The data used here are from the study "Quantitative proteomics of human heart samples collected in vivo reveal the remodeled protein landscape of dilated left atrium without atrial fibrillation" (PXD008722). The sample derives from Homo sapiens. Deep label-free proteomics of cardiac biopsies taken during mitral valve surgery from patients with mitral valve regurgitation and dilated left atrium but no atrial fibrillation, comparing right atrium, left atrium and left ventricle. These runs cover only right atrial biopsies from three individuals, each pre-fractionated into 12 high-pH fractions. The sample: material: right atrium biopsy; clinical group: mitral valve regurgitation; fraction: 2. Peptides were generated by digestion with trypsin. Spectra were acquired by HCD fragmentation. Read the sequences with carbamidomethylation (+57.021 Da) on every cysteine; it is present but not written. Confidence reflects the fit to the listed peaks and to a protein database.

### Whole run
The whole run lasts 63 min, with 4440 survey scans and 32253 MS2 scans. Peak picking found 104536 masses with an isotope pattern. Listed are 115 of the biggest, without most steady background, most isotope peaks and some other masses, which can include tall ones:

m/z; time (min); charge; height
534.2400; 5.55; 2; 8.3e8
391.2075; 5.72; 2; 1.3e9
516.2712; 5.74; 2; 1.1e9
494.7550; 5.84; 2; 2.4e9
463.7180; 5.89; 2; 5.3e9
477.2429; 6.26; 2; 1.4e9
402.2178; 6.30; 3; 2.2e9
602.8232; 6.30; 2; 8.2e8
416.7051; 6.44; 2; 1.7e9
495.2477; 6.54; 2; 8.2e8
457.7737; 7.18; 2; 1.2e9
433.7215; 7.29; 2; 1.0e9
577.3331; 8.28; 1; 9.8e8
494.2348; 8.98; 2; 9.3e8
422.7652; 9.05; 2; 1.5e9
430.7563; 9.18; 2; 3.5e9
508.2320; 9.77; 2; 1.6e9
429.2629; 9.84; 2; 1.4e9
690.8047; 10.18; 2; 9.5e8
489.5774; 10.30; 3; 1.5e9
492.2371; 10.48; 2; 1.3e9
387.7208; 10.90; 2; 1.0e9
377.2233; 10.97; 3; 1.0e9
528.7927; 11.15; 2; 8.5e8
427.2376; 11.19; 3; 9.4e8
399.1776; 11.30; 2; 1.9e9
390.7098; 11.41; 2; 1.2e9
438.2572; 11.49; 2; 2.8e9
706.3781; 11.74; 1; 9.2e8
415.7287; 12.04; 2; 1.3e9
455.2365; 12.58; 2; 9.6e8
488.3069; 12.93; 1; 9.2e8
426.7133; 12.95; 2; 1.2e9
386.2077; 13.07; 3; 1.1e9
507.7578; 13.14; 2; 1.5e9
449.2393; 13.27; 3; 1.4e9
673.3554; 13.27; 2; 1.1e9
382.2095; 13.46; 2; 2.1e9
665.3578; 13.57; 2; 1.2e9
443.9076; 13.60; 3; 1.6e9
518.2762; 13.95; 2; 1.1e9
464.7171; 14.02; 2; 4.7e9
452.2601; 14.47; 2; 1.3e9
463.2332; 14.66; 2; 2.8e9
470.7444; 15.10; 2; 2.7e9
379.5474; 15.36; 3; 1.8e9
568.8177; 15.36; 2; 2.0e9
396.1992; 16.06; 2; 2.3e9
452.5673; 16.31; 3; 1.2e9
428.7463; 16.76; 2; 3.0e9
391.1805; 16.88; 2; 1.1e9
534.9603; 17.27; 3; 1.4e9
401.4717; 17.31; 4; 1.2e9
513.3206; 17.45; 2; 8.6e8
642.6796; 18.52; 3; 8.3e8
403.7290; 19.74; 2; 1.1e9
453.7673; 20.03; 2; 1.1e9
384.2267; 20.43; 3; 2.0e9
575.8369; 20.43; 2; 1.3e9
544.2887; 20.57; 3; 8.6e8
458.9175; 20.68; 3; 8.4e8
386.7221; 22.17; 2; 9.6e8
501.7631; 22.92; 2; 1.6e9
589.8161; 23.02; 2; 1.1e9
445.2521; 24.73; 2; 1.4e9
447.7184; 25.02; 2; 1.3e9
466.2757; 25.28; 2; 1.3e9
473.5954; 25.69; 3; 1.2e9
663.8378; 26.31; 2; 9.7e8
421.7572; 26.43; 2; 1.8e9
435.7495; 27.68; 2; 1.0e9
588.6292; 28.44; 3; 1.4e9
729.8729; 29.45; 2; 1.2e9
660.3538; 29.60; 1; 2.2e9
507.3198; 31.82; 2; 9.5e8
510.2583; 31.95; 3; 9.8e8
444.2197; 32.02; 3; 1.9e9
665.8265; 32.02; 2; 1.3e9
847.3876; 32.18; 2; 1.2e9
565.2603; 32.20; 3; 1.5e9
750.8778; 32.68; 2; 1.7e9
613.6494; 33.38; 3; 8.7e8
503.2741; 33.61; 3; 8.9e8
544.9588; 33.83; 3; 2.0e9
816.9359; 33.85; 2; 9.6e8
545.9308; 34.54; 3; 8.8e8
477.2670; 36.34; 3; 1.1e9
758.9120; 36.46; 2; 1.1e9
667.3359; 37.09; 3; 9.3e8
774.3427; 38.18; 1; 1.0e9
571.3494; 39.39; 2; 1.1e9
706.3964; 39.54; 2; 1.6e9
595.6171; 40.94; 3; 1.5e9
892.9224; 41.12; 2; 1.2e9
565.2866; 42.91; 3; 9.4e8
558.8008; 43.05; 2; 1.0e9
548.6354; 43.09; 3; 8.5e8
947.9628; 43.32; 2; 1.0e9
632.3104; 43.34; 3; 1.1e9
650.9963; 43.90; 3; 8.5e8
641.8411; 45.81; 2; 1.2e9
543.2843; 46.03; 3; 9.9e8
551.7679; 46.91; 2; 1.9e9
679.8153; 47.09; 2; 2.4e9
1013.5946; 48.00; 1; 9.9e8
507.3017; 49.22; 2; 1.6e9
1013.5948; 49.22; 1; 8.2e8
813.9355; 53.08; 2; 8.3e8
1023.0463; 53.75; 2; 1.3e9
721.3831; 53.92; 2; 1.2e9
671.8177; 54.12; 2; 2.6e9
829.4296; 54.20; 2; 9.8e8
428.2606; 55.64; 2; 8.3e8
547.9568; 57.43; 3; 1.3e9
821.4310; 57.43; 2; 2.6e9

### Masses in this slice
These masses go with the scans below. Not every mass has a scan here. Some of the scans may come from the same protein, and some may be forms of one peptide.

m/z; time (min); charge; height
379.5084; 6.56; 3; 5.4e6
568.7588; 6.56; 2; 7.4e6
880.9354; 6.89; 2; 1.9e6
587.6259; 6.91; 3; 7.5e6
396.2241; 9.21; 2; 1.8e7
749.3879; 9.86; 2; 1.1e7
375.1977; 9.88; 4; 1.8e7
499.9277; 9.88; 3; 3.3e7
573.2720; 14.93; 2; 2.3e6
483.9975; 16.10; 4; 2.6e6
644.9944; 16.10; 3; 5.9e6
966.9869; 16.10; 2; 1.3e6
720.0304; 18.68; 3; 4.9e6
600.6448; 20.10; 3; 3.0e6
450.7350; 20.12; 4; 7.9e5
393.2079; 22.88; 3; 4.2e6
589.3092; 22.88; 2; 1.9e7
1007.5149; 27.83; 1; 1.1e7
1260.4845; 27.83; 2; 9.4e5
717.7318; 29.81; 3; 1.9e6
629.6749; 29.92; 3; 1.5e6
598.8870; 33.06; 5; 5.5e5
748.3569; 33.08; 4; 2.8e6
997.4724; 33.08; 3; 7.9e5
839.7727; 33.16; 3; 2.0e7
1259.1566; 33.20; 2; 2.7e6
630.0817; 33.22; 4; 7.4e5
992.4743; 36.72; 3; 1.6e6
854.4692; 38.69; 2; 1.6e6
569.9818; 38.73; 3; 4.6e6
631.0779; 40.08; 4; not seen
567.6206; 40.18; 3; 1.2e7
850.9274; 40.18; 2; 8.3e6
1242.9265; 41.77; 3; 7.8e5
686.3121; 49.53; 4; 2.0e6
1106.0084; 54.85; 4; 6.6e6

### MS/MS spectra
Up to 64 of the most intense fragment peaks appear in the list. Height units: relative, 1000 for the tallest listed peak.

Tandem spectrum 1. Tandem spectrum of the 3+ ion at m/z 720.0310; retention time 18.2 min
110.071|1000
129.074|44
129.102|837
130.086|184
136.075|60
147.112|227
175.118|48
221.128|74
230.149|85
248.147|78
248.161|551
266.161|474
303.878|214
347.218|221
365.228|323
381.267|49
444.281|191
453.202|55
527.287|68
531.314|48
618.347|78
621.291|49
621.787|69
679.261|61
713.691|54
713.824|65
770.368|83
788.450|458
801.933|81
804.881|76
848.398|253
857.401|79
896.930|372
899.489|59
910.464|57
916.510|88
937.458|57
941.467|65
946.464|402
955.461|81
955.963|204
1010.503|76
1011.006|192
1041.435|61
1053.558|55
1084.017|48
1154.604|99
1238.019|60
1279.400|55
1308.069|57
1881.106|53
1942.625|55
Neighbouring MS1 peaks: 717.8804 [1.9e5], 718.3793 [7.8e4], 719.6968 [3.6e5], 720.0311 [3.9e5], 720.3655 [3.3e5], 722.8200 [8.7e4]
Peak identities: -
First choice: no peptide assigned

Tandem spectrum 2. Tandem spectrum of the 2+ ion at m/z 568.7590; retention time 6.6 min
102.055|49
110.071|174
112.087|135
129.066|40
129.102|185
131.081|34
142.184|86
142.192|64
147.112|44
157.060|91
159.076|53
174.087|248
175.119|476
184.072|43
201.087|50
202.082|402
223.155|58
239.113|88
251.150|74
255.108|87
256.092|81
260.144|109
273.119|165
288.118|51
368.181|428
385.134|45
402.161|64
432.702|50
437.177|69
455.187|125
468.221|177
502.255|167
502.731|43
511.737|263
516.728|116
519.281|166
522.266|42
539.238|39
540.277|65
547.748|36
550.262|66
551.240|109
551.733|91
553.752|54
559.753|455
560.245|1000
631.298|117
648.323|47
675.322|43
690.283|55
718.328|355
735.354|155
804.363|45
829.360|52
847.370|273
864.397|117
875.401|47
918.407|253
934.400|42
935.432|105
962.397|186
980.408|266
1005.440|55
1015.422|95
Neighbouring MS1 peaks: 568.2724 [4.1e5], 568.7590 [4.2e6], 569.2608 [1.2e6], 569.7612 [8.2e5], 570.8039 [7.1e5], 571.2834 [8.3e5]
Peak identities: imm. E = 102.055; imm. R-NH3 = 112.087; SA-CO internal = 131.081; SA internal = 159.076; a2 = 174.087; y1 = 175.119; b2-H2O = 184.072; AE internal = 201.087; b2 = 202.082; b3-H2O = 255.108; b3-NH3 = 256.092; b3 = 273.119; SAE internal = 288.118; y6^2 = 368.181; b4-NH3 = 385.134; b4 = 402.161; y7^2 = 432.702; y8^2 = 468.221; y4-NH3 = 502.255; y9-H2O^2 = 502.731; y9^2 = 511.737; y4 = 519.281; p-H2O^2 = 559.753; p-NH3^2 = 560.245; y5-NH3 = 631.298; y5 = 648.323; y6-NH3 = 718.328; y6 = 735.354; y7-NH3 = 847.370; y7 = 864.397; y8-NH3 = 918.407; a9 = 934.400; y8 = 935.432; b9 = 962.397; y9-NH3 = 1005.440
First choice: NSAESEGMRR (0.99)
Source protein: Xaa-Pro aminopeptidase 1 (XPNPEP1, Q9NQW7)

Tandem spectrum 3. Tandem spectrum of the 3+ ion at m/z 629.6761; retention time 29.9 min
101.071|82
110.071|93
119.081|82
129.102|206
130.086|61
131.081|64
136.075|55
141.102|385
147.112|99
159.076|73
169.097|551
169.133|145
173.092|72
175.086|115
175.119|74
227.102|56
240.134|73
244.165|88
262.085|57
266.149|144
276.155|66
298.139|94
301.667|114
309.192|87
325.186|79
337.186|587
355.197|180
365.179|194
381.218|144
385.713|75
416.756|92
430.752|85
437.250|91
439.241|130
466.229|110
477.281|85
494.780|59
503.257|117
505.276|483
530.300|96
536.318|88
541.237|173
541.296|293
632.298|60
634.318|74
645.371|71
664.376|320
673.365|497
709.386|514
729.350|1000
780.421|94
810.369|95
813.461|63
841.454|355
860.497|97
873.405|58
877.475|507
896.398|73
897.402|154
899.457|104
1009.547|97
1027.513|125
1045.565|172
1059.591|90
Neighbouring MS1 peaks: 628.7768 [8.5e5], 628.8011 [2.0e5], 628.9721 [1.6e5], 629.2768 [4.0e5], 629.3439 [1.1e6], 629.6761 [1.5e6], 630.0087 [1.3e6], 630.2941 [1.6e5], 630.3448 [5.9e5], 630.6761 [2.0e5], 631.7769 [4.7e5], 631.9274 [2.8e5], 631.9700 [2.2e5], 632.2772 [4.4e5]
Peak identities: imm. Q = 101.071; imm. H = 110.071; y1 = 175.119; VQP internal = 325.186; y7^2 = 365.179; b7^2 = 381.218; b8^2 = 430.752; b4 = 437.250; b9^2 = 494.780; y5 = 503.257; b10^2 = 530.300; b5 = 536.318; y6 = 632.298; b6 = 664.376; y7 = 729.350; b8 = 860.497; y9 = 899.457; y10 = 1027.513; b10 = 1059.591
First choice: TVHVVQPVQAVPEGEAAR (0.99)
Source protein: ETS-related transcription factor Elf-1 (ELF1, P32519)
Probably mixed in: PAPAPAPAPAPAPAPAPEAPK/3 at m/z 629.34, with y1 = 147.112; b2 = 169.097; y2 = 244.165; b3 = 266.149; b4 = 337.186; b6 = 505.276; y5 = 541.296; b8 = 673.365; y7 = 709.386; y8 = 780.421; b10 = 841.454; y9 = 877.475; b12 = 1009.547; y11 = 1045.565

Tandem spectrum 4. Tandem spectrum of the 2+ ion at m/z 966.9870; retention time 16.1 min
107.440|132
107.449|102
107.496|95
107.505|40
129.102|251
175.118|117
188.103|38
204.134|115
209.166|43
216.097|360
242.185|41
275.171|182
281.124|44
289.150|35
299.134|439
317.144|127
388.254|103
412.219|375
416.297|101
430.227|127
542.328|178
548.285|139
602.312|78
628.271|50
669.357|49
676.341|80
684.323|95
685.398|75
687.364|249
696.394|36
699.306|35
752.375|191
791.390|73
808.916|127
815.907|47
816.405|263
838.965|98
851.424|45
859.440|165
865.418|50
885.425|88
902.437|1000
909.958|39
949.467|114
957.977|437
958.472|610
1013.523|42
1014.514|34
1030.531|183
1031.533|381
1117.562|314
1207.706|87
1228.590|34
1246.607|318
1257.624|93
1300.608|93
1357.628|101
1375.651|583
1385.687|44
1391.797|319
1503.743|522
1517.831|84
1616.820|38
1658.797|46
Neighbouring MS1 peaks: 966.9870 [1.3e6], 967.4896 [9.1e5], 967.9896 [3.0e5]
Peak identities: y1-H2O = 129.102; a2 = 188.103; y2 = 204.134; b2 = 216.097; IK internal = 242.185; y3 = 275.171; a3 = 289.150; b3-H2O = 299.134; b3 = 317.144; y4 = 388.254; b4-H2O = 412.219; b4 = 430.227; y5 = 548.285; PEQCL internal = 628.271; b6-H2O = 669.357; y6 = 676.341; b6 = 687.364; PEQCLA internal = 699.306; y13^2 = 752.375; y14^2 = 808.916; b7 = 816.405; y15^2 = 859.440; b15^2 = 865.418; b8-H2O = 885.425; y8 = 902.437; y16^2 = 909.958; p-H2O^2 = 957.977; p-NH3^2 = 958.472; b9-H2O = 1013.523; b9-NH3 = 1014.514; y9 = 1030.531; b9 = 1031.533; y10 = 1117.562; y11-H2O = 1228.590; y11 = 1246.607; b11 = 1257.624; y12-H2O = 1357.628; y12 = 1375.651; b12 = 1385.687; y13 = 1503.743; y14 = 1616.820; b14 = 1658.797
First choice: NTTIKEESKPEQCLAGK (0.99)
Source protein: Phosphatidate phosphatase LPIN1 (LPIN1, Q14693)

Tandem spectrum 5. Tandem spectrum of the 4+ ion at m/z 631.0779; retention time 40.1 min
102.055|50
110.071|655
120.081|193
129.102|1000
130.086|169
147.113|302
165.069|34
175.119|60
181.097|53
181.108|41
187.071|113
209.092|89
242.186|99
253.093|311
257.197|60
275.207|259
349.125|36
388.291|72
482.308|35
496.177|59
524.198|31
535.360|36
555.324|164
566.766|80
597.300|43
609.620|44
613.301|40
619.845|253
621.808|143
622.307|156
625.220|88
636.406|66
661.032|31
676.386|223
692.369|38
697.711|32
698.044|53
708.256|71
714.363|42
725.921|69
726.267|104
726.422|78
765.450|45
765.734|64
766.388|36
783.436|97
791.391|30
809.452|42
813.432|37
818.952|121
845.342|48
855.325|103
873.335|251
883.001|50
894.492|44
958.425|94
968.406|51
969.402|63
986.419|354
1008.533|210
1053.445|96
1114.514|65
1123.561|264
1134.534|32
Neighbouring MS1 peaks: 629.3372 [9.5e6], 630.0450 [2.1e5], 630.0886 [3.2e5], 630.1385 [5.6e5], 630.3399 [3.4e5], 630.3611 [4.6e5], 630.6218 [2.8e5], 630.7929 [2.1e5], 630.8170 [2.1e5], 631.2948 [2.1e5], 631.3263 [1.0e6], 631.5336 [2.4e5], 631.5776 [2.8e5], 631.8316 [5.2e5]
Peak identities: a1 = 102.055; y1 = 175.119; b2-H2O = 209.092; y4 = 482.308; b5-H2O = 524.198; y10^2 = 555.324; y11^2 = 619.845; y12^2 = 676.386; y13^2 = 725.921; y13^2 13C = 726.422; y21^3 = 765.734; y14^2 = 783.436; y15^2 = 818.952; y16^2 = 883.001; b10-H2O = 1053.445
First choice: EPGEESQKADVLEGTAERLPPIR (0.90)
Source protein: Myosin light chain kinase 3 (MYLK3, Q32MK0)

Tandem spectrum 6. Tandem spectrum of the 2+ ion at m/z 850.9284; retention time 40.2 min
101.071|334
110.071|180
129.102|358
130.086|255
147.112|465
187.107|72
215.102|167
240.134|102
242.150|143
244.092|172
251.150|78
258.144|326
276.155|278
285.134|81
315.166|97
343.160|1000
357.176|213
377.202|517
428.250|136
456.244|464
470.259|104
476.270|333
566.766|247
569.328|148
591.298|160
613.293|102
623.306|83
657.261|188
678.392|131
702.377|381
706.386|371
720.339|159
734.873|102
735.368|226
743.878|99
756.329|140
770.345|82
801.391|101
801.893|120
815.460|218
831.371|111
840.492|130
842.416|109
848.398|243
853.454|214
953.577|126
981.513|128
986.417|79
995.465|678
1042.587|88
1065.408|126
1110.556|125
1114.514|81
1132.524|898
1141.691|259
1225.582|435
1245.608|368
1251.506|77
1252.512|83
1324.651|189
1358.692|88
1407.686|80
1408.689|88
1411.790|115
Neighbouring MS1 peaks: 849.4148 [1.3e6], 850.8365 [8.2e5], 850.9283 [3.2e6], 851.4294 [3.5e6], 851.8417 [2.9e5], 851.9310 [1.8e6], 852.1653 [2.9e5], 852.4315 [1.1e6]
Peak identities: imm. Q = 101.071; imm. H = 110.071; y1-H2O = 129.102; y1-NH3 = 130.086; y1 = 147.112; a2 = 187.107; b2 = 215.102; QL internal = 242.150; DQ internal = 244.092; LH internal = 251.150; y2-H2O = 258.144; y2 = 276.155; HF internal = 285.134; a3 = 315.166; b3 = 343.160; DQL internal = 357.176; y3 = 377.202; a4 = 428.250; b4 = 456.244; DQLL internal = 470.259; y4 = 476.270; y9^2 = 566.766; b5 = 569.328; y5 = 591.298; b10^2 = 613.293; y10^2 = 623.306; a6 = 678.392; b6 = 706.386; y6 = 720.339; y12-H2O^2 = 734.873; y12-NH3^2 = 735.368; y12^2 = 743.878; y13^2 = 801.391; y13^2 13C = 801.893; y7-NH3 = 831.371; p-NH3^2 = 842.416; y7 = 848.398; b7 = 853.454; b8 = 981.513; y8 = 995.465; b9 = 1110.556; y9-H2O = 1114.514; y9 = 1132.524; b10 = 1225.582; y10 = 1245.608; b11 = 1324.651; y11 = 1358.692; b12-H2O = 1407.686; b12-H2O 13C = 1408.689
First choice: VDQLLHFQEDVTEK (0.99)
Source protein: Myosin light chain kinase 3 (MYLK3, Q32MK0)

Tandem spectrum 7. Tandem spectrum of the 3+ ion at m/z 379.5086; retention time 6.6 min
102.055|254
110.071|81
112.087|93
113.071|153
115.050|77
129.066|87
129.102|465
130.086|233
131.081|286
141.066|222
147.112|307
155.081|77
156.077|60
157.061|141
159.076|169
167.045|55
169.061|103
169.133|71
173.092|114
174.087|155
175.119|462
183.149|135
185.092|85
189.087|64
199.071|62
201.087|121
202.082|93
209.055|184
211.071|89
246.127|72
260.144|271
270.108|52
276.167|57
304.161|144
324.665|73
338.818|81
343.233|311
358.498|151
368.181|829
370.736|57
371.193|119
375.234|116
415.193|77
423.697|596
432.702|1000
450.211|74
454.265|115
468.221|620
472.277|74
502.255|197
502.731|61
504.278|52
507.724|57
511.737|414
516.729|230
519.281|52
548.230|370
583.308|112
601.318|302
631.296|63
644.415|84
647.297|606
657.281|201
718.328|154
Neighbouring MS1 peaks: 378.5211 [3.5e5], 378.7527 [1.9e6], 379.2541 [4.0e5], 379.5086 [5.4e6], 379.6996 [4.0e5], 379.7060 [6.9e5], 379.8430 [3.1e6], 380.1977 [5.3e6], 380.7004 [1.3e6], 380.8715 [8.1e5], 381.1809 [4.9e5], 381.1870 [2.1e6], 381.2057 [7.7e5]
Same neutral mass as scan 2, in a different charge state and at about the same time. Recurring here: scan 2's b2, y1, y4, y6^2, y7^2, y8^2 and y9^2.
Peak identities: imm. E = 102.055; imm. R-NH3 = 112.087; SA-CO internal = 131.081; SA-H2O internal = 141.066; SA internal = 159.076; AE-CO internal = 173.092; a2 = 174.087; y1 = 175.119; AE internal = 201.087; b2 = 202.082; y4^2 = 260.144; y5^2 = 324.665; y6^2 = 368.181; y7-H2O^2 = 423.697; y7^2 = 432.702; y8^2 = 468.221; y4-NH3 = 502.255; y9-H2O^2 = 502.731; y9^2 = 511.737; y4 = 519.281; y5-NH3 = 631.296; y6-NH3 = 718.328
First choice: NSAESEGMRR (0.99)
Source protein: Xaa-Pro aminopeptidase 1 (XPNPEP1, Q9NQW7)

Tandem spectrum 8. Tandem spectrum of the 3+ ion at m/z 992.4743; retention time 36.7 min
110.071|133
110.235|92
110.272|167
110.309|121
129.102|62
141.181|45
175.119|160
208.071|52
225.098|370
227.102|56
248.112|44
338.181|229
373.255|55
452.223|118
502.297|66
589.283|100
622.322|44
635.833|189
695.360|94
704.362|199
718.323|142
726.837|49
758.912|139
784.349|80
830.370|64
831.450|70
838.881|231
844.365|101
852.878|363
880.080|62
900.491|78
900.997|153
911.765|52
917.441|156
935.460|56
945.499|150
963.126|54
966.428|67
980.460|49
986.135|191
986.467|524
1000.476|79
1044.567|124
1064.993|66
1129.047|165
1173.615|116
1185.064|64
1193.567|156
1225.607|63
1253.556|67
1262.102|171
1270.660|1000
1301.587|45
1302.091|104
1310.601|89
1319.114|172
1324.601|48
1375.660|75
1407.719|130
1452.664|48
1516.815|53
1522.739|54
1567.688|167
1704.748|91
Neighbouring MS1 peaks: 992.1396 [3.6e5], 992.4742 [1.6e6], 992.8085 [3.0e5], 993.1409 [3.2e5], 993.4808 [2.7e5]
Peak identities: imm. H = 110.071; y1 = 175.119; b2 = 225.098; PE internal = 227.102; b3 = 338.181; y3 = 373.255; b4 = 452.223; y4 = 502.297; b5 = 589.283; y11^2 = 635.833; y12-H2O^2 = 695.360; y12^2 = 704.362; b6 = 718.323; b12^2 = 726.837; b13^2 = 784.349; y7 = 831.450; b14-NH3^2 = 844.365; b14^2 = 852.878; y23^3 = 917.441; y8 = 945.499; y24^3 = 963.126; p-H2O^3 = 986.135; p-NH3^3 = 986.467; y17^2 = 1000.476; y9 = 1044.567; y18^2 = 1064.993; y19^2 = 1129.047; y10 = 1173.615; y20-NH3^2 = 1185.064; y20^2 = 1193.567; y21^2 = 1262.102; y11 = 1270.660; b22^2 = 1301.587; b22^2 13C = 1302.091; y22-NH3^2 = 1310.601; y22^2 = 1319.114; b11 = 1324.601; y23^2 = 1375.660; y12 = 1407.719; b12 = 1452.664; y13 = 1522.739; b13 = 1567.688; b14 = 1704.748
First choice: SHLNHEKEMFAQDHPEVNSLEEVVR at M+1 (0.99)
Source protein: NADP-dependent malic enzyme, mitochondrial (ME3, Q16798)

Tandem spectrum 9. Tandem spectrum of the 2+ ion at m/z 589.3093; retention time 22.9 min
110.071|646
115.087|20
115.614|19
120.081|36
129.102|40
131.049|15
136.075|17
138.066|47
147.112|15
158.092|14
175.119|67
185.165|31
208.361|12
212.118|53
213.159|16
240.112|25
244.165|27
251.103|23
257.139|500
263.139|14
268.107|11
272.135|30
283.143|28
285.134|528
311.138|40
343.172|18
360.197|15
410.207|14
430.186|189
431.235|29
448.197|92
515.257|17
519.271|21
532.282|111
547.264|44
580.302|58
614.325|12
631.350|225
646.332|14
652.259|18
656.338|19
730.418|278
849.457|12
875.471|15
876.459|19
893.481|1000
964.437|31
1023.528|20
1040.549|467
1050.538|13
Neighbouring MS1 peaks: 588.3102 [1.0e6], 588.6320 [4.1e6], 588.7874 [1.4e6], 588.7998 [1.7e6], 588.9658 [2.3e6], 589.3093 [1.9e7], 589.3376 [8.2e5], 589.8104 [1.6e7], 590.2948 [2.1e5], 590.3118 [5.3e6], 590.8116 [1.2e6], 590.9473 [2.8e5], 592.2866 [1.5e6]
Peak identities: imm. H = 110.071; imm. F = 120.081; imm. Y = 136.075; y1-NH3 = 158.092; y1 = 175.119; a2 = 257.139; YV internal = 263.139; y2-NH3 = 272.135; FY-CO internal = 283.143; b2 = 285.134; FY internal = 311.138; y3-NH3 = 343.172; y3 = 360.197; FYV internal = 410.207; b3-H2O = 430.186; y4 = 431.235; b3 = 448.197; y5-NH3 = 515.257; a4 = 519.271; y5 = 532.282; b4 = 547.264; p-H2O^2 = 580.302; y6-NH3 = 614.325; y6 = 631.350; b5 = 646.332; y7 = 730.418; y8-H2O = 875.471; y8-NH3 = 876.459; y8 = 893.481; y9-NH3 = 1023.528; y9 = 1040.549
First choice: HFYVVTAANR (0.99)
Source protein: Myosin light chain kinase 3 (MYLK3, Q32MK0)

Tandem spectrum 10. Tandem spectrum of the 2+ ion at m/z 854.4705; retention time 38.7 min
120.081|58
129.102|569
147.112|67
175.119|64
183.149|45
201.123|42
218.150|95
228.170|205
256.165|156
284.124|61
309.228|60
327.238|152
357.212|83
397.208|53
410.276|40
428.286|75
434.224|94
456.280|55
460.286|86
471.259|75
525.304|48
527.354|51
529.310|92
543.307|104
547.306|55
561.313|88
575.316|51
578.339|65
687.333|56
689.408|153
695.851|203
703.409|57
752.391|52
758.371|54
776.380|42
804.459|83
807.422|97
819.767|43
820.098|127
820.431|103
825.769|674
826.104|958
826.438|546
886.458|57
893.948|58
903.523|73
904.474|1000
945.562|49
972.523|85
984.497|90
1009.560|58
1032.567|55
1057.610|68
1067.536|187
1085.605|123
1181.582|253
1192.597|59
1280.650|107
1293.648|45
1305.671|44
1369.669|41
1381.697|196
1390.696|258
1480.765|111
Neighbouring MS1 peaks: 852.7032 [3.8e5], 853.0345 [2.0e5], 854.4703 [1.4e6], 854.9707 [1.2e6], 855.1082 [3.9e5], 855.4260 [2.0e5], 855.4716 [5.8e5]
Peak identities: y1-H2O = 129.102; y1 = 147.112; y2-NH3 = 201.123; y2 = 218.150; b2 = 228.170; b3-H2O = 309.228; b3 = 327.238; b4-H2O = 410.276; b4 = 428.286; y4 = 434.224; PPYI internal = 471.259; b5 = 527.354; y5 = 547.306; PPYISE internal = 687.333; b7 = 804.459; y7 = 807.422; y8-H2O = 886.458; y8 = 904.474; y9 = 1067.536; y10 = 1181.582; y11 = 1280.650; y12 = 1381.697; y13 = 1480.765
First choice: VKVTVNYPPYISEAK (0.99)
Source protein: Neurotrimin (NTM, Q9P121)

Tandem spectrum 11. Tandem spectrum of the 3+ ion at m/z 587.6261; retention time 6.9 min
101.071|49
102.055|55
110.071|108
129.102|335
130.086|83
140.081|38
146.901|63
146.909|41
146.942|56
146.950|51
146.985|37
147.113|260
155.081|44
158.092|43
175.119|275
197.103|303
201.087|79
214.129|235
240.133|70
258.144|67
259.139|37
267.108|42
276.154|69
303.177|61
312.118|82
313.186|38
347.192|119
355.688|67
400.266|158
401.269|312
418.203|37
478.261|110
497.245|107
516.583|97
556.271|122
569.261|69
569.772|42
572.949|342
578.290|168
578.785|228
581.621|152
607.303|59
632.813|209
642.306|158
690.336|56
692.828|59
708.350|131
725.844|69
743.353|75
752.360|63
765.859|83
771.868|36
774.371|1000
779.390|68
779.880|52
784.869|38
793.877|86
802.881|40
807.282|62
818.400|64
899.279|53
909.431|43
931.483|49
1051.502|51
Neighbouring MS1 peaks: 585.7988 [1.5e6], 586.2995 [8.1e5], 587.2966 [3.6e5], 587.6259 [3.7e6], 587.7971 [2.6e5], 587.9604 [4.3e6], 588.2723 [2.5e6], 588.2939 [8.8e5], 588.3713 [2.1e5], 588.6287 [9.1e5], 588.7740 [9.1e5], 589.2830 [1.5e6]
Peak identities: imm. E = 102.055; PG internal = 155.081; y1-NH3 = 158.092; y1 = 175.119; b2-NH3 = 197.103; b2 = 214.129; y2-NH3 = 259.139; b7^2 = 355.688; y4 = 478.261; b5 = 497.245; y15^3 = 516.583; p-H2O^3 = 581.621; y5 = 607.303; y12^2 = 632.813; b13^2 = 642.306; y6-H2O = 690.336; b14^2 = 692.828; y6 = 708.350; y14^2 = 725.844; b15^2 = 743.353; y15-NH3^2 = 765.859; y15^2 = 774.371; y7 = 779.390; b16-H2O^2 = 784.869; b16^2 = 793.877; y10 = 1051.502
First choice: GRPGEGRGNTATETTTR (0.99)
Source protein: Smoothelin (SMTN, P53814)

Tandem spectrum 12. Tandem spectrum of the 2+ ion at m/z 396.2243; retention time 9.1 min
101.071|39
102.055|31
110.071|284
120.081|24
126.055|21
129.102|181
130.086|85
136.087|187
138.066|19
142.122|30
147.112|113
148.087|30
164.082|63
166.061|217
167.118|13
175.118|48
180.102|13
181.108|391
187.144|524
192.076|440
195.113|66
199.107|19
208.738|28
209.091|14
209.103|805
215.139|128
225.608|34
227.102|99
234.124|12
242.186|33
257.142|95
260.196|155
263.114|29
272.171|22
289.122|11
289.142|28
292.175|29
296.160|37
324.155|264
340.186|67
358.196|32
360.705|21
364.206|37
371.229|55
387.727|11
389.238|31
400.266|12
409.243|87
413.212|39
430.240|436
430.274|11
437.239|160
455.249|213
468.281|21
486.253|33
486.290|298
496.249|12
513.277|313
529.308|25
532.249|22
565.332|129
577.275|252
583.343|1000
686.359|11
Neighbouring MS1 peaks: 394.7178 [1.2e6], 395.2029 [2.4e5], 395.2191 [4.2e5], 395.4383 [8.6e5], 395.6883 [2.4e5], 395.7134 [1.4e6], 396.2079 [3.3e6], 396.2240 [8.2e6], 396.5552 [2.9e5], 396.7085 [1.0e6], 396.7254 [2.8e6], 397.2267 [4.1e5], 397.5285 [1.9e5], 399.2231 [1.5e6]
Peak identities: imm. E = 102.055; imm. H = 110.071; y1-H2O = 129.102; y1-NH3 = 130.086; y1 = 147.112; PP-CO internal = 167.118; a2 = 181.108; PP internal = 195.113; PE-CO internal = 199.107; PE-H2O internal = 209.091; b2 = 209.103; PE internal = 227.102; y2-H2O = 242.186; y2 = 260.196; y5^2 = 292.175; PPE internal = 324.155; PEL internal = 340.186; y6^2 = 360.705; y3-H2O = 371.229; y3 = 389.238; PPEL internal = 437.239; y4-H2O = 468.281; y4 = 486.290; b5 = 532.249; y5-H2O = 565.332; y5 = 583.343
First choice: AHPPELK (0.99)
Source protein: Putative small nuclear ribonucleoprotein G-like protein 15 (SNRPGP15, A8MWD9) (or a close relative)

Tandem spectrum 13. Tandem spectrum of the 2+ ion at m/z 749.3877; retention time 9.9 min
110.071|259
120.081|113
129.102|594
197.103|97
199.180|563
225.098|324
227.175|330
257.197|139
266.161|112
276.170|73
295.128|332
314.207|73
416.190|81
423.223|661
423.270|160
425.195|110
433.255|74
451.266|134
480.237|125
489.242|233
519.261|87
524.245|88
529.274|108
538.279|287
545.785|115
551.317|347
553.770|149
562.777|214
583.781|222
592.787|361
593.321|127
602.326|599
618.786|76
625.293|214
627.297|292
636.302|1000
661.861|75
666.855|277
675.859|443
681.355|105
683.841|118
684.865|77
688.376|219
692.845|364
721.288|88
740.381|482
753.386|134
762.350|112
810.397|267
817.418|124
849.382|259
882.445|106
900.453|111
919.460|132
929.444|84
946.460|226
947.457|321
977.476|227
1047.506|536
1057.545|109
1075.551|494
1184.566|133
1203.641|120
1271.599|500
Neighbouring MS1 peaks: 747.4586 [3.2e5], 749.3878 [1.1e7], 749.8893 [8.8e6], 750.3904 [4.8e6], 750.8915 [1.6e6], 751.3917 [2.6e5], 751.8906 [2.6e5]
Peak identities: imm. H = 110.071; imm. F = 120.081; SH-CO internal = 197.103; a2 = 199.180; SH internal = 225.098; b2 = 227.175; KK internal = 257.197; HK internal = 266.161; KF internal = 276.170; y2 = 295.128; b3 = 314.207; y3 = 423.223; a4 = 423.270; b4-H2O = 433.255; b4 = 451.266; EEHK internal = 524.245; b9-H2O^2 = 529.274; b9^2 = 538.279; y4 = 551.317; y9-H2O^2 = 583.781; y9^2 = 592.787; b10-H2O^2 = 593.321; b10^2 = 602.326; y10-H2O^2 = 627.297; y10^2 = 636.302; b11-H2O^2 = 666.855; b11^2 = 675.859; b6 = 681.355; y11-H2O^2 = 683.841; y5 = 688.376; y11^2 = 692.845; p-H2O^2 = 740.381; b7 = 810.397; y6 = 817.418; a8 = 919.460; b8-H2O = 929.444; y7 = 946.460; b8 = 947.457; y8 = 1047.506; b9-H2O = 1057.545; b9 = 1075.551; y9 = 1184.566; b10 = 1203.641; y10 = 1271.599
First choice: ILSHTEEHKKFE (0.99)
Source protein: Very-long-chain (3R)-3-hydroxyacyl-CoA dehydratase 2 (HACD2, Q6Y1H2)

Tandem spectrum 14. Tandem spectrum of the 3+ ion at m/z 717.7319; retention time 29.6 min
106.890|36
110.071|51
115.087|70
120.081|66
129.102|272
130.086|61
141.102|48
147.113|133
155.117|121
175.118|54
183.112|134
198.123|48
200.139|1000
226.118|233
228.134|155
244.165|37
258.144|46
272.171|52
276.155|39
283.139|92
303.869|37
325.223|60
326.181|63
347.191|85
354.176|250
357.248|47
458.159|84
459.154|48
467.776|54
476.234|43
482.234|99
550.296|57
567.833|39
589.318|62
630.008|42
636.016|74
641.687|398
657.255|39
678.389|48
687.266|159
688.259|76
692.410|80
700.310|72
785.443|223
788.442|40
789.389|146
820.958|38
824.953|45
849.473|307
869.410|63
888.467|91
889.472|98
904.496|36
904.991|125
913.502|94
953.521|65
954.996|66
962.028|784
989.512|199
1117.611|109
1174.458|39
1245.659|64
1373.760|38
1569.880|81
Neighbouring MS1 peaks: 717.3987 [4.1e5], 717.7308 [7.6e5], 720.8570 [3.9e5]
Peak identities: y1-H2O = 129.102; y1-NH3 = 130.086; y1 = 147.113; PQ-CO internal = 198.123; a2 = 200.139; PQ internal = 226.118; b2 = 228.134; y2-H2O = 258.144; y2 = 276.155; PQG internal = 283.139; PVK internal = 325.223; y3 = 347.191; PQGA internal = 354.176; y4 = 476.234; y10-H2O^2 = 550.296; y5 = 589.318; y18^3 = 641.687; y14^2 = 785.443; y7 = 789.389; y15^2 = 820.958; y16^2 = 849.473; y8 = 888.467; y8 13C = 889.472; y17-H2O^2 = 904.496; y17-NH3^2 = 904.991; y17^2 = 913.502; y18-NH3^2 = 953.521; y18^2 = 962.028; y9 = 989.512; y10 = 1117.611; y11 = 1245.659; y12 = 1373.760; y14 = 1569.880
First choice: NIPQGAPVKQKTVAELEAEK at M+1 (0.99)
Source protein: NAD(P) transhydrogenase, mitochondrial (NNT, Q13423)

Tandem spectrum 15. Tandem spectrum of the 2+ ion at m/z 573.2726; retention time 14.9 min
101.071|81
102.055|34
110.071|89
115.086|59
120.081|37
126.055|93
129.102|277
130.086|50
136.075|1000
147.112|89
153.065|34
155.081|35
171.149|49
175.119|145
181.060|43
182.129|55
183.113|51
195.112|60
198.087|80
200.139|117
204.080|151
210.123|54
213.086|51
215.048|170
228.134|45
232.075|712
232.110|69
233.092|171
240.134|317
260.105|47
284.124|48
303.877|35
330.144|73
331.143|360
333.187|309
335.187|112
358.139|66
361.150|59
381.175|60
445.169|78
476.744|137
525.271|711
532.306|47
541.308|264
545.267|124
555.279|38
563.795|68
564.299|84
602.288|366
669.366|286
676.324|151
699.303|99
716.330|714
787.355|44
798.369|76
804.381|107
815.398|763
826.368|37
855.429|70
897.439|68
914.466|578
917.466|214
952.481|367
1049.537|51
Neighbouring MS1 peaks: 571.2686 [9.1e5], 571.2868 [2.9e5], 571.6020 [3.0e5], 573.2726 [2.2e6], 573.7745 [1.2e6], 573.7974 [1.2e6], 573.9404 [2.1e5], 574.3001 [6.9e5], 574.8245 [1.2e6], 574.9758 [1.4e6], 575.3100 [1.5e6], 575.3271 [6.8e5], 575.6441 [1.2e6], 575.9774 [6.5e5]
Peak identities: GP internal = 155.081; y1 = 175.119; a2 = 204.080; PD internal = 213.086; b2 = 232.075; CV-CO internal = 232.110; CV internal = 260.105; b3 = 331.143; y3 = 333.187; y5 = 545.267; y6 = 602.288; y7-NH3 = 699.303; y7 = 716.330; y8-NH3 = 798.369; y8 = 815.398; y9-NH3 = 897.439; y9 = 914.466
First choice: ACVVNGPDGTR (0.99)
Source protein: F-box only protein 38 (FBXO38, Q6PIJ6)

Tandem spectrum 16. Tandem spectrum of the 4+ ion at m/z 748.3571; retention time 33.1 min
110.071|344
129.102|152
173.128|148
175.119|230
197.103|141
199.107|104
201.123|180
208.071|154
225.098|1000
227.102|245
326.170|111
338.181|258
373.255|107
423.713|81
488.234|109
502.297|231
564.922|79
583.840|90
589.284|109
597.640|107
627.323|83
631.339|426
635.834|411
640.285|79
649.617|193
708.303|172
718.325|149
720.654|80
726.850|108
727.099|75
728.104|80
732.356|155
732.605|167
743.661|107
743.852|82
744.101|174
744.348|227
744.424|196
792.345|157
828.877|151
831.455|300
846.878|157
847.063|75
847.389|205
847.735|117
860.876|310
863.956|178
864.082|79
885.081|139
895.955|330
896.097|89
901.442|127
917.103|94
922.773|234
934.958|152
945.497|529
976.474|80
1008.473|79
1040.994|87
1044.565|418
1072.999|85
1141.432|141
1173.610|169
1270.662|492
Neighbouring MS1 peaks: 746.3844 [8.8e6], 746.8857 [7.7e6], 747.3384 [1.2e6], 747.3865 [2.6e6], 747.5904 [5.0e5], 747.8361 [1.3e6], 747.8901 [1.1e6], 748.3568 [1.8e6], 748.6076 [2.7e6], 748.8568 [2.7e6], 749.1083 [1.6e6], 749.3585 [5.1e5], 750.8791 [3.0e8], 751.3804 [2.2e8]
Peak identities: imm. H = 110.071; SL-CO internal = 173.128; y1 = 175.119; PE-CO internal = 199.107; SL internal = 201.123; b2 = 225.098; PE internal = 227.102; PEV internal = 326.170; b3 = 338.181; y3 = 373.255; b7^2 = 423.713; b8^2 = 488.234; y4 = 502.297; b5 = 589.284; y11-NH3^2 = 627.323; y5 = 631.339; y11^2 = 635.834; b16^3 = 649.617; b6 = 718.325; b18^3 = 720.654; p-CH4SO^4 = 732.356; p-CH4SO^4 13C = 732.605; p-H2O^4 = 743.852; p-NH3^4 = 744.101; p-NH3^4 13C = 744.348; y6 = 744.424; b13^2 = 792.345; y7 = 831.455; y21^3 = 847.063; b14^2 = 860.876; y22^3 = 885.081; y23^3 = 922.773; y16^2 = 934.958; y8 = 945.497; y17-CH4SO^2 = 976.474; y17^2 = 1008.473; y18-CH4SO^2 = 1040.994; y9 = 1044.565; y18^2 = 1072.999; y10 = 1173.610; y11 = 1270.662
First choice: SHLNHEKEM(ox)FAQDHPEVNSLEEVVR (0.99)
Source protein: NADP-dependent malic enzyme, mitochondrial (ME3, Q16798)

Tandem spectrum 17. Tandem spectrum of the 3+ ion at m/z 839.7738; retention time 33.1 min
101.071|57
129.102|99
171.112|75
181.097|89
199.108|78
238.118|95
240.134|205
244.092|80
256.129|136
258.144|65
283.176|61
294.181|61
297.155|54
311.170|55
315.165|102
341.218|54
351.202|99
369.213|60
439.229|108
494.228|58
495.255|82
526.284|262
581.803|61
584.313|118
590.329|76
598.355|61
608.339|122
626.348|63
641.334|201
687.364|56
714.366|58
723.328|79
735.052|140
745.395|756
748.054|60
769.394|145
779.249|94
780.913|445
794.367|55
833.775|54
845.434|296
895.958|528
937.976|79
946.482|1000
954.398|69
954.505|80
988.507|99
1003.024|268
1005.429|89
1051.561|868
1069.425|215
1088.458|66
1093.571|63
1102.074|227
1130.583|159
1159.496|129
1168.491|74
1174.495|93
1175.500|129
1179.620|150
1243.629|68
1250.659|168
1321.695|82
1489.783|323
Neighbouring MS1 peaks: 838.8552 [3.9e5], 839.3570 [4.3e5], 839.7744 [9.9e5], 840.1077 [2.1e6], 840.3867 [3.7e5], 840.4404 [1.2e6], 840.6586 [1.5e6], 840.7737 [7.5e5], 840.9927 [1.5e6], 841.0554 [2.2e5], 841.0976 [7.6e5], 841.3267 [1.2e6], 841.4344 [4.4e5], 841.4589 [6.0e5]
Peak identities: imm. Q = 101.071; LG internal = 171.112; PT-H2O internal = 181.097; PT internal = 199.108; GPT-H2O internal = 238.118; b3-H2O = 240.134; GPT internal = 256.129; b3 = 258.144; PGK internal = 283.176; b4-H2O = 297.155; APAA internal = 311.170; b4 = 315.165; LGPT internal = 369.213; PAAAQ internal = 439.229; b6-H2O = 495.255; y11^2 = 526.284; y12-NH3^2 = 581.803; y6 = 584.313; a7 = 598.355; b7-H2O = 608.339; b7 = 626.348; y7 = 641.334; y16^2 = 745.395; y8 = 769.394; y17^2 = 780.913; p-H2O^3 = 833.775; y18^2 = 845.434; y19^2 = 895.958; y20-NH3^2 = 937.976; y20^2 = 946.482; y10 = 954.505; y21^2 = 1003.024; y11 = 1051.561; y23^2 = 1102.074; y24^2 = 1130.583; y12 = 1179.620; y13 = 1250.659; y14 = 1321.695; y16 = 1489.783
First choice: GSLGPTLTTEAPAAAQPGKQGPPGTGR (0.99)
Source protein: Myosin light chain kinase 3 (MYLK3, Q32MK0)
Probably mixed in: NADM(ox)SEDMQQDAVDCATQAM(ox)EK/3 at m/z 840.66, with y4 = 494.228; y6 = 723.328; b7 = 779.249; y7 = 794.367; y8 = 954.398; y9 = 1069.425; y10 = 1168.491

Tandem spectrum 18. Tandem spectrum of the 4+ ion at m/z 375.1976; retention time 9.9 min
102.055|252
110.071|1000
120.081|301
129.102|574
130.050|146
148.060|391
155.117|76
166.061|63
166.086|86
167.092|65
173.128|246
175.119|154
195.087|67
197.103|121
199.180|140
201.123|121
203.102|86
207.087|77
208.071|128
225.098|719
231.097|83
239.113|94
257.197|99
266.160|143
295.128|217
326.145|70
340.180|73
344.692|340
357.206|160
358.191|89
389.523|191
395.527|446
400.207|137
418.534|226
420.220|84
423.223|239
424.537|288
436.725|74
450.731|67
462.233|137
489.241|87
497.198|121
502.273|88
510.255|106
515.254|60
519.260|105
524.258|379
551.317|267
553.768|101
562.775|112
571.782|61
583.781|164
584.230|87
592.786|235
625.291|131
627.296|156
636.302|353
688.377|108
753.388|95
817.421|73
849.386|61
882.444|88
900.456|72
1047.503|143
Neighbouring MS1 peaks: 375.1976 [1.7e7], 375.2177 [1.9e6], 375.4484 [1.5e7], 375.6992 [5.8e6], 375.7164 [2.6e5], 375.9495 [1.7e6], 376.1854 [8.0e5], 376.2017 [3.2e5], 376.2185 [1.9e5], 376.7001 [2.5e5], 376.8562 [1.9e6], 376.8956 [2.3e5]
Same neutral mass as scan 13, at another charge and at about the same time. Recurring here: that scan's y2, y3, y4, y5, y6, y8, y9^2 and y10^2.
Peak identities: imm. E = 102.055; imm. H = 110.071; imm. F = 120.081; y1-H2O = 130.050; y1 = 148.060; LS-CO internal = 173.128; SH-CO internal = 197.103; a2 = 199.180; LS internal = 201.123; TE-CO internal = 203.102; SH-H2O internal = 207.087; SH internal = 225.098; TE internal = 231.097; HT internal = 239.113; KK internal = 257.197; HK internal = 266.160; y2 = 295.128; SHT internal = 326.145; y5^2 = 344.692; y9^3 = 395.527; y6-H2O^2 = 400.207; y3 = 423.223; y10^3 = 424.537; y11^3 = 462.233; HTEE internal = 497.198; y8-H2O^2 = 515.254; y8^2 = 524.258; y4 = 551.317; y9-H2O^2 = 583.781; y9^2 = 592.786; y10-H2O^2 = 627.296; y10^2 = 636.302; y5 = 688.377; y6 = 817.421; y8 = 1047.503
First choice: ILSHTEEHKKFE (0.99)
Source protein: Very-long-chain (3R)-3-hydroxyacyl-CoA dehydratase 2 (HACD2, Q6Y1H2)

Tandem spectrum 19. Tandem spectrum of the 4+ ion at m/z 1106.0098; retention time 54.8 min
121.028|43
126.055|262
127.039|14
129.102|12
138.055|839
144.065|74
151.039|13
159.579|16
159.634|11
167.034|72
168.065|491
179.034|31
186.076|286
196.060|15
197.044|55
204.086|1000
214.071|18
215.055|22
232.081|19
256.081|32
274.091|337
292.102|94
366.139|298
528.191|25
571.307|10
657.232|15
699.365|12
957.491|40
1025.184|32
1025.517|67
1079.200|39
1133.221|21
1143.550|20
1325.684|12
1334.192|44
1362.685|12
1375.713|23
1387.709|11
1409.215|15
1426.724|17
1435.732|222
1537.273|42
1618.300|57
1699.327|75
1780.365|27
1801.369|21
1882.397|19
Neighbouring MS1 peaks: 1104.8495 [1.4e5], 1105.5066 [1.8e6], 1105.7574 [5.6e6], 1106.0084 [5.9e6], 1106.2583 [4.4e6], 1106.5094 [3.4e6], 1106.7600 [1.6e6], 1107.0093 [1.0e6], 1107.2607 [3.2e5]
Peak identities: -
First choice: unidentified

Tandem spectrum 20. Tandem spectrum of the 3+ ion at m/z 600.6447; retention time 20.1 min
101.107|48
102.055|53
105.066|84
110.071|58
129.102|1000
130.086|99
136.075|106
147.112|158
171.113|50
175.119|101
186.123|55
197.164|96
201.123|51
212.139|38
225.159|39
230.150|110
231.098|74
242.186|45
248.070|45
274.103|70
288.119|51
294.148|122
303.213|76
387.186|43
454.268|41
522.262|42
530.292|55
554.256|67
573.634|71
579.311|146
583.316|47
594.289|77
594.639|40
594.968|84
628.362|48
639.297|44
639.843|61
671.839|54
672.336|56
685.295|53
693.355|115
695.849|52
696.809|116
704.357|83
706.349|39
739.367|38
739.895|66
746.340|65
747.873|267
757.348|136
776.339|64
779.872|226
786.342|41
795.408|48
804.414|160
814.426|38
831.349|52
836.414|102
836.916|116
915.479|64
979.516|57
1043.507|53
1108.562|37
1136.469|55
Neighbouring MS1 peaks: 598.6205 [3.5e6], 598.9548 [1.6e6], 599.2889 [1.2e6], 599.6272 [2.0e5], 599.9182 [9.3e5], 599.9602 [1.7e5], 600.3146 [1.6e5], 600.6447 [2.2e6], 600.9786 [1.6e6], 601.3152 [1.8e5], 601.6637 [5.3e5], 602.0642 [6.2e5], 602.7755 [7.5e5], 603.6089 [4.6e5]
Peak identities: a1 = 101.107; imm. E = 102.055; y1-H2O = 129.102; y1-NH3 = 130.086; imm. Y = 136.075; y1 = 147.112; b2-NH3 = 225.159; y2-CH4SO = 230.150; b2 = 242.186; SEG internal = 274.103; EGT internal = 288.119; y2 = 294.148; LSEG internal = 387.186; y9^2 = 522.262; y5-CH4SO = 530.292; p-CH4SO^3 = 579.311; y5 = 594.289; p-H2O^3 = 594.639; p-NH3^3 = 594.968; b6 = 628.362; y12^2 = 671.839; y12^2 13C = 672.336; y6-CH4SO = 693.355; b13-NH3^2 = 695.849; b13^2 = 704.357; y14-CH4SO^2 = 747.873; y6 = 757.348; y14^2 = 779.872; y15-CH4SO^2 = 804.414; b8 = 814.426; y15^2 = 836.414; y15^2 13C = 836.916; b9 = 915.479; y9-CH4SO = 979.516; y9 = 1043.507; y10-CH4SO = 1108.562
First choice: KLSEGLEGTKYSNVM(ox)K (0.99)
Source protein: Nondiscriminating glutamyl-tRNA synthetase EARS2, mitochondrial (EARS2, Q5JPH6)

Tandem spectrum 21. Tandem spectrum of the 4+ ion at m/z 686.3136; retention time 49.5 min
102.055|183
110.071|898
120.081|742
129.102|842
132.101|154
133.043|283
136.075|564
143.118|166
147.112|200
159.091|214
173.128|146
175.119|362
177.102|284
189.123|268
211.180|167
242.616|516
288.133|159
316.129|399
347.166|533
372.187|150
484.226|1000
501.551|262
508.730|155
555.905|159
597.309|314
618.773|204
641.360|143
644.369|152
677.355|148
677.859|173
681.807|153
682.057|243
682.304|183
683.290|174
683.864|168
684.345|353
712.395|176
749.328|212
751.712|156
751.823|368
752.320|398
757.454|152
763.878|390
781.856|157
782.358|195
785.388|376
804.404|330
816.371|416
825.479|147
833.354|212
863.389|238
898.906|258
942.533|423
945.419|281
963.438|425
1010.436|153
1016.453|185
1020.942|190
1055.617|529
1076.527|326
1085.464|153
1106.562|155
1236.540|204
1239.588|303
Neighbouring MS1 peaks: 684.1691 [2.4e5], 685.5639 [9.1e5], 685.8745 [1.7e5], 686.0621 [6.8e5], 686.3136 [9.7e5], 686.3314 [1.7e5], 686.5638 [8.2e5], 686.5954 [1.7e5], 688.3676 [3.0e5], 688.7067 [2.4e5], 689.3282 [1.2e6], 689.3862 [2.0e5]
Peak identities: -
First choice: unknown

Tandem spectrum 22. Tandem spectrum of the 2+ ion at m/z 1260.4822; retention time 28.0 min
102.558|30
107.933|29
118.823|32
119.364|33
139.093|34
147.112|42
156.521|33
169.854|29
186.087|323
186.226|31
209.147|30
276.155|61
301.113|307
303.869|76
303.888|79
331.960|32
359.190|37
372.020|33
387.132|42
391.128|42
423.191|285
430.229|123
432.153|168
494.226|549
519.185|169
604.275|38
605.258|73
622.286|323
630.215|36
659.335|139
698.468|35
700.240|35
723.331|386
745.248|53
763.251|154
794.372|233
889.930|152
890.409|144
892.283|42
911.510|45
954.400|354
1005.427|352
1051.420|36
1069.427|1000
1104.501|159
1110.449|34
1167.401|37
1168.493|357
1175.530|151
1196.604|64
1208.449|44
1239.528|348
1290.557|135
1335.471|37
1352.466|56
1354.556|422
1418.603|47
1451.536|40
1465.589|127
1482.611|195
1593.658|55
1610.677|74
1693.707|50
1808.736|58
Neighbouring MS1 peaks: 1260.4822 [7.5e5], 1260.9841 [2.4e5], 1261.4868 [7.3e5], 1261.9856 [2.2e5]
Peak identities: y1 = 147.112; b2 = 186.087; y2 = 276.155; b3 = 301.113; y3-CH4SO = 359.190; DM(ox)Q internal = 391.128; y3 = 423.191; y4-CH4SO = 430.229; b4 = 432.153; y4 = 494.226; b5 = 519.185; y5-H2O = 604.275; y5-NH3 = 605.258; y5 = 622.286; b6-H2O = 630.215; y6-CH4SO = 659.335; y6 = 723.331; b7-H2O = 745.248; b7 = 763.251; y7 = 794.372; b8-H2O = 892.283; y8 = 954.400; y9-CH4SO = 1005.427; y9-H2O = 1051.420; y9 = 1069.427; y10-CH4SO = 1104.501; y10 = 1168.493; y11-CH4SO = 1175.530; y11 = 1239.528; y12-CH4SO = 1290.557; b12 = 1352.466; y12 = 1354.556; b13 = 1451.536; y13-NH3 = 1465.589; y13 = 1482.611; y14-NH3 = 1593.658; y14 = 1610.677; y15-CH4SO = 1693.707; y16-CH4SO = 1808.736
First choice: NADMSEDM(ox)QQDAVDCATQAM(ox)EK (0.99)
Source protein: Dynein light chain 2, cytoplasmic (DYNLL2, Q96FJ2)

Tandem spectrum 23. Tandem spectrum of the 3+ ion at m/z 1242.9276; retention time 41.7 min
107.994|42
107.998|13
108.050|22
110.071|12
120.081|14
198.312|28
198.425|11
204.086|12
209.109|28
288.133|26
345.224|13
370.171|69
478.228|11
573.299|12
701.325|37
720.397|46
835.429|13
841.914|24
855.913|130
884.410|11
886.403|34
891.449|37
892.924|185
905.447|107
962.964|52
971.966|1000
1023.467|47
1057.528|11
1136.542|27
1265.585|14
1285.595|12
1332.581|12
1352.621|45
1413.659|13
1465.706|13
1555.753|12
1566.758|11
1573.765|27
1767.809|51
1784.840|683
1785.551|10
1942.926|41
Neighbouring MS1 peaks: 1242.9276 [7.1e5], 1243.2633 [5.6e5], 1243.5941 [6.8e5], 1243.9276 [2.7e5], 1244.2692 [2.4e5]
Peak identities: -
First choice: not identified

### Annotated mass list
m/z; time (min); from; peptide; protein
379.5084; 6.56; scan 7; NSAESEGMRR; XPNPEP1
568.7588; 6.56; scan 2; NSAESEGMRR; XPNPEP1
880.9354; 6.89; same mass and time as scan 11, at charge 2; GRPGEGRGNTATETTTR; SMTN
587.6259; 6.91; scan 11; GRPGEGRGNTATETTTR; SMTN
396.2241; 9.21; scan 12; AHPPELK; SNRPGP15 (or a close relative)
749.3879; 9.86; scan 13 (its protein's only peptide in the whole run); ILSHTEEHKKFE; HACD2 (rests on one peptide)
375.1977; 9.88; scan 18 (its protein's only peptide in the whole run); ILSHTEEHKKFE; HACD2 (rests on one peptide)
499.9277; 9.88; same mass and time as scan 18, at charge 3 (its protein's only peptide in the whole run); ILSHTEEHKKFE; HACD2 (rests on one peptide)
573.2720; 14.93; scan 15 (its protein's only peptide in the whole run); ACVVNGPDGTR; FBXO38 (rests on one peptide)
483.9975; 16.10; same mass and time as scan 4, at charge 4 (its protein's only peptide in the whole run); NTTIKEESKPEQCLAGK; LPIN1 (rests on one peptide)
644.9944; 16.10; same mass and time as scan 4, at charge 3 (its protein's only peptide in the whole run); NTTIKEESKPEQCLAGK; LPIN1 (rests on one peptide)
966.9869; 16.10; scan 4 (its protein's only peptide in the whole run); NTTIKEESKPEQCLAGK; LPIN1 (rests on one peptide)
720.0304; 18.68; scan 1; unassigned; -
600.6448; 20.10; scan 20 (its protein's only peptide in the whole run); KLSEGLEGTKYSNVM(ox)K; EARS2 (rests on one peptide)
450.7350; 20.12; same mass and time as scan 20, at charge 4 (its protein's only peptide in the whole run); KLSEGLEGTKYSNVM(ox)K; EARS2 (rests on one peptide)
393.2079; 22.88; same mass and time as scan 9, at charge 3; HFYVVTAANR; MYLK3
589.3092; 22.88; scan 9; HFYVVTAANR; MYLK3
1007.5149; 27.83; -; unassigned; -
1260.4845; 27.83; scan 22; NADMSEDM(ox)QQDAVDCATQAM(ox)EK; DYNLL2
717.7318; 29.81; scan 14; NIPQGAPVKQKTVAELEAEK at M+1; NNT
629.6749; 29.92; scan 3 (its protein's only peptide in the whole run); TVHVVQPVQAVPEGEAAR; ELF1 (rests on one peptide)
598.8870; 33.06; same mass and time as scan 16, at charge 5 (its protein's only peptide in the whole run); SHLNHEKEM(ox)FAQDHPEVNSLEEVVR; ME3 (rests on one peptide)
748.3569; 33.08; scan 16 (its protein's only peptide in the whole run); SHLNHEKEM(ox)FAQDHPEVNSLEEVVR; ME3 (rests on one peptide)
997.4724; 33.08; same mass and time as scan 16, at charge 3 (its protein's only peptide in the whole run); SHLNHEKEM(ox)FAQDHPEVNSLEEVVR; ME3 (rests on one peptide)
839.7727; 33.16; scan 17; GSLGPTLTTEAPAAAQPGKQGPPGTGR; MYLK3
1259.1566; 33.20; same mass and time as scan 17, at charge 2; GSLGPTLTTEAPAAAQPGKQGPPGTGR; MYLK3
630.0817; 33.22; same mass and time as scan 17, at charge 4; GSLGPTLTTEAPAAAQPGKQGPPGTGR; MYLK3
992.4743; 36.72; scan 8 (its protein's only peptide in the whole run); SHLNHEKEMFAQDHPEVNSLEEVVR at M+1; ME3 (rests on one peptide)
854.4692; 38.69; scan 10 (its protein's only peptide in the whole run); VKVTVNYPPYISEAK; NTM (rests on one peptide)
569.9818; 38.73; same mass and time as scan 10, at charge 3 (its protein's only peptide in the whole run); VKVTVNYPPYISEAK; NTM (rests on one peptide)
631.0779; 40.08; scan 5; EPGEESQKADVLEGTAERLPPIR; MYLK3
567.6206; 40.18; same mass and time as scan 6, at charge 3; VDQLLHFQEDVTEK; MYLK3
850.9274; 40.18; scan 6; VDQLLHFQEDVTEK; MYLK3
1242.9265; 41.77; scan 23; unassigned; -
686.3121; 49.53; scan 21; unassigned; -
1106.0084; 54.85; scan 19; unassigned; -

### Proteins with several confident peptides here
- Scans 5, 6, 9 and 17: 4 peptides of Myosin light chain kinase 3 (MYLK3, Q32MK0). These scans cover residues 36-49, 186-208, 354-380 and 802-811 of its 819 residues.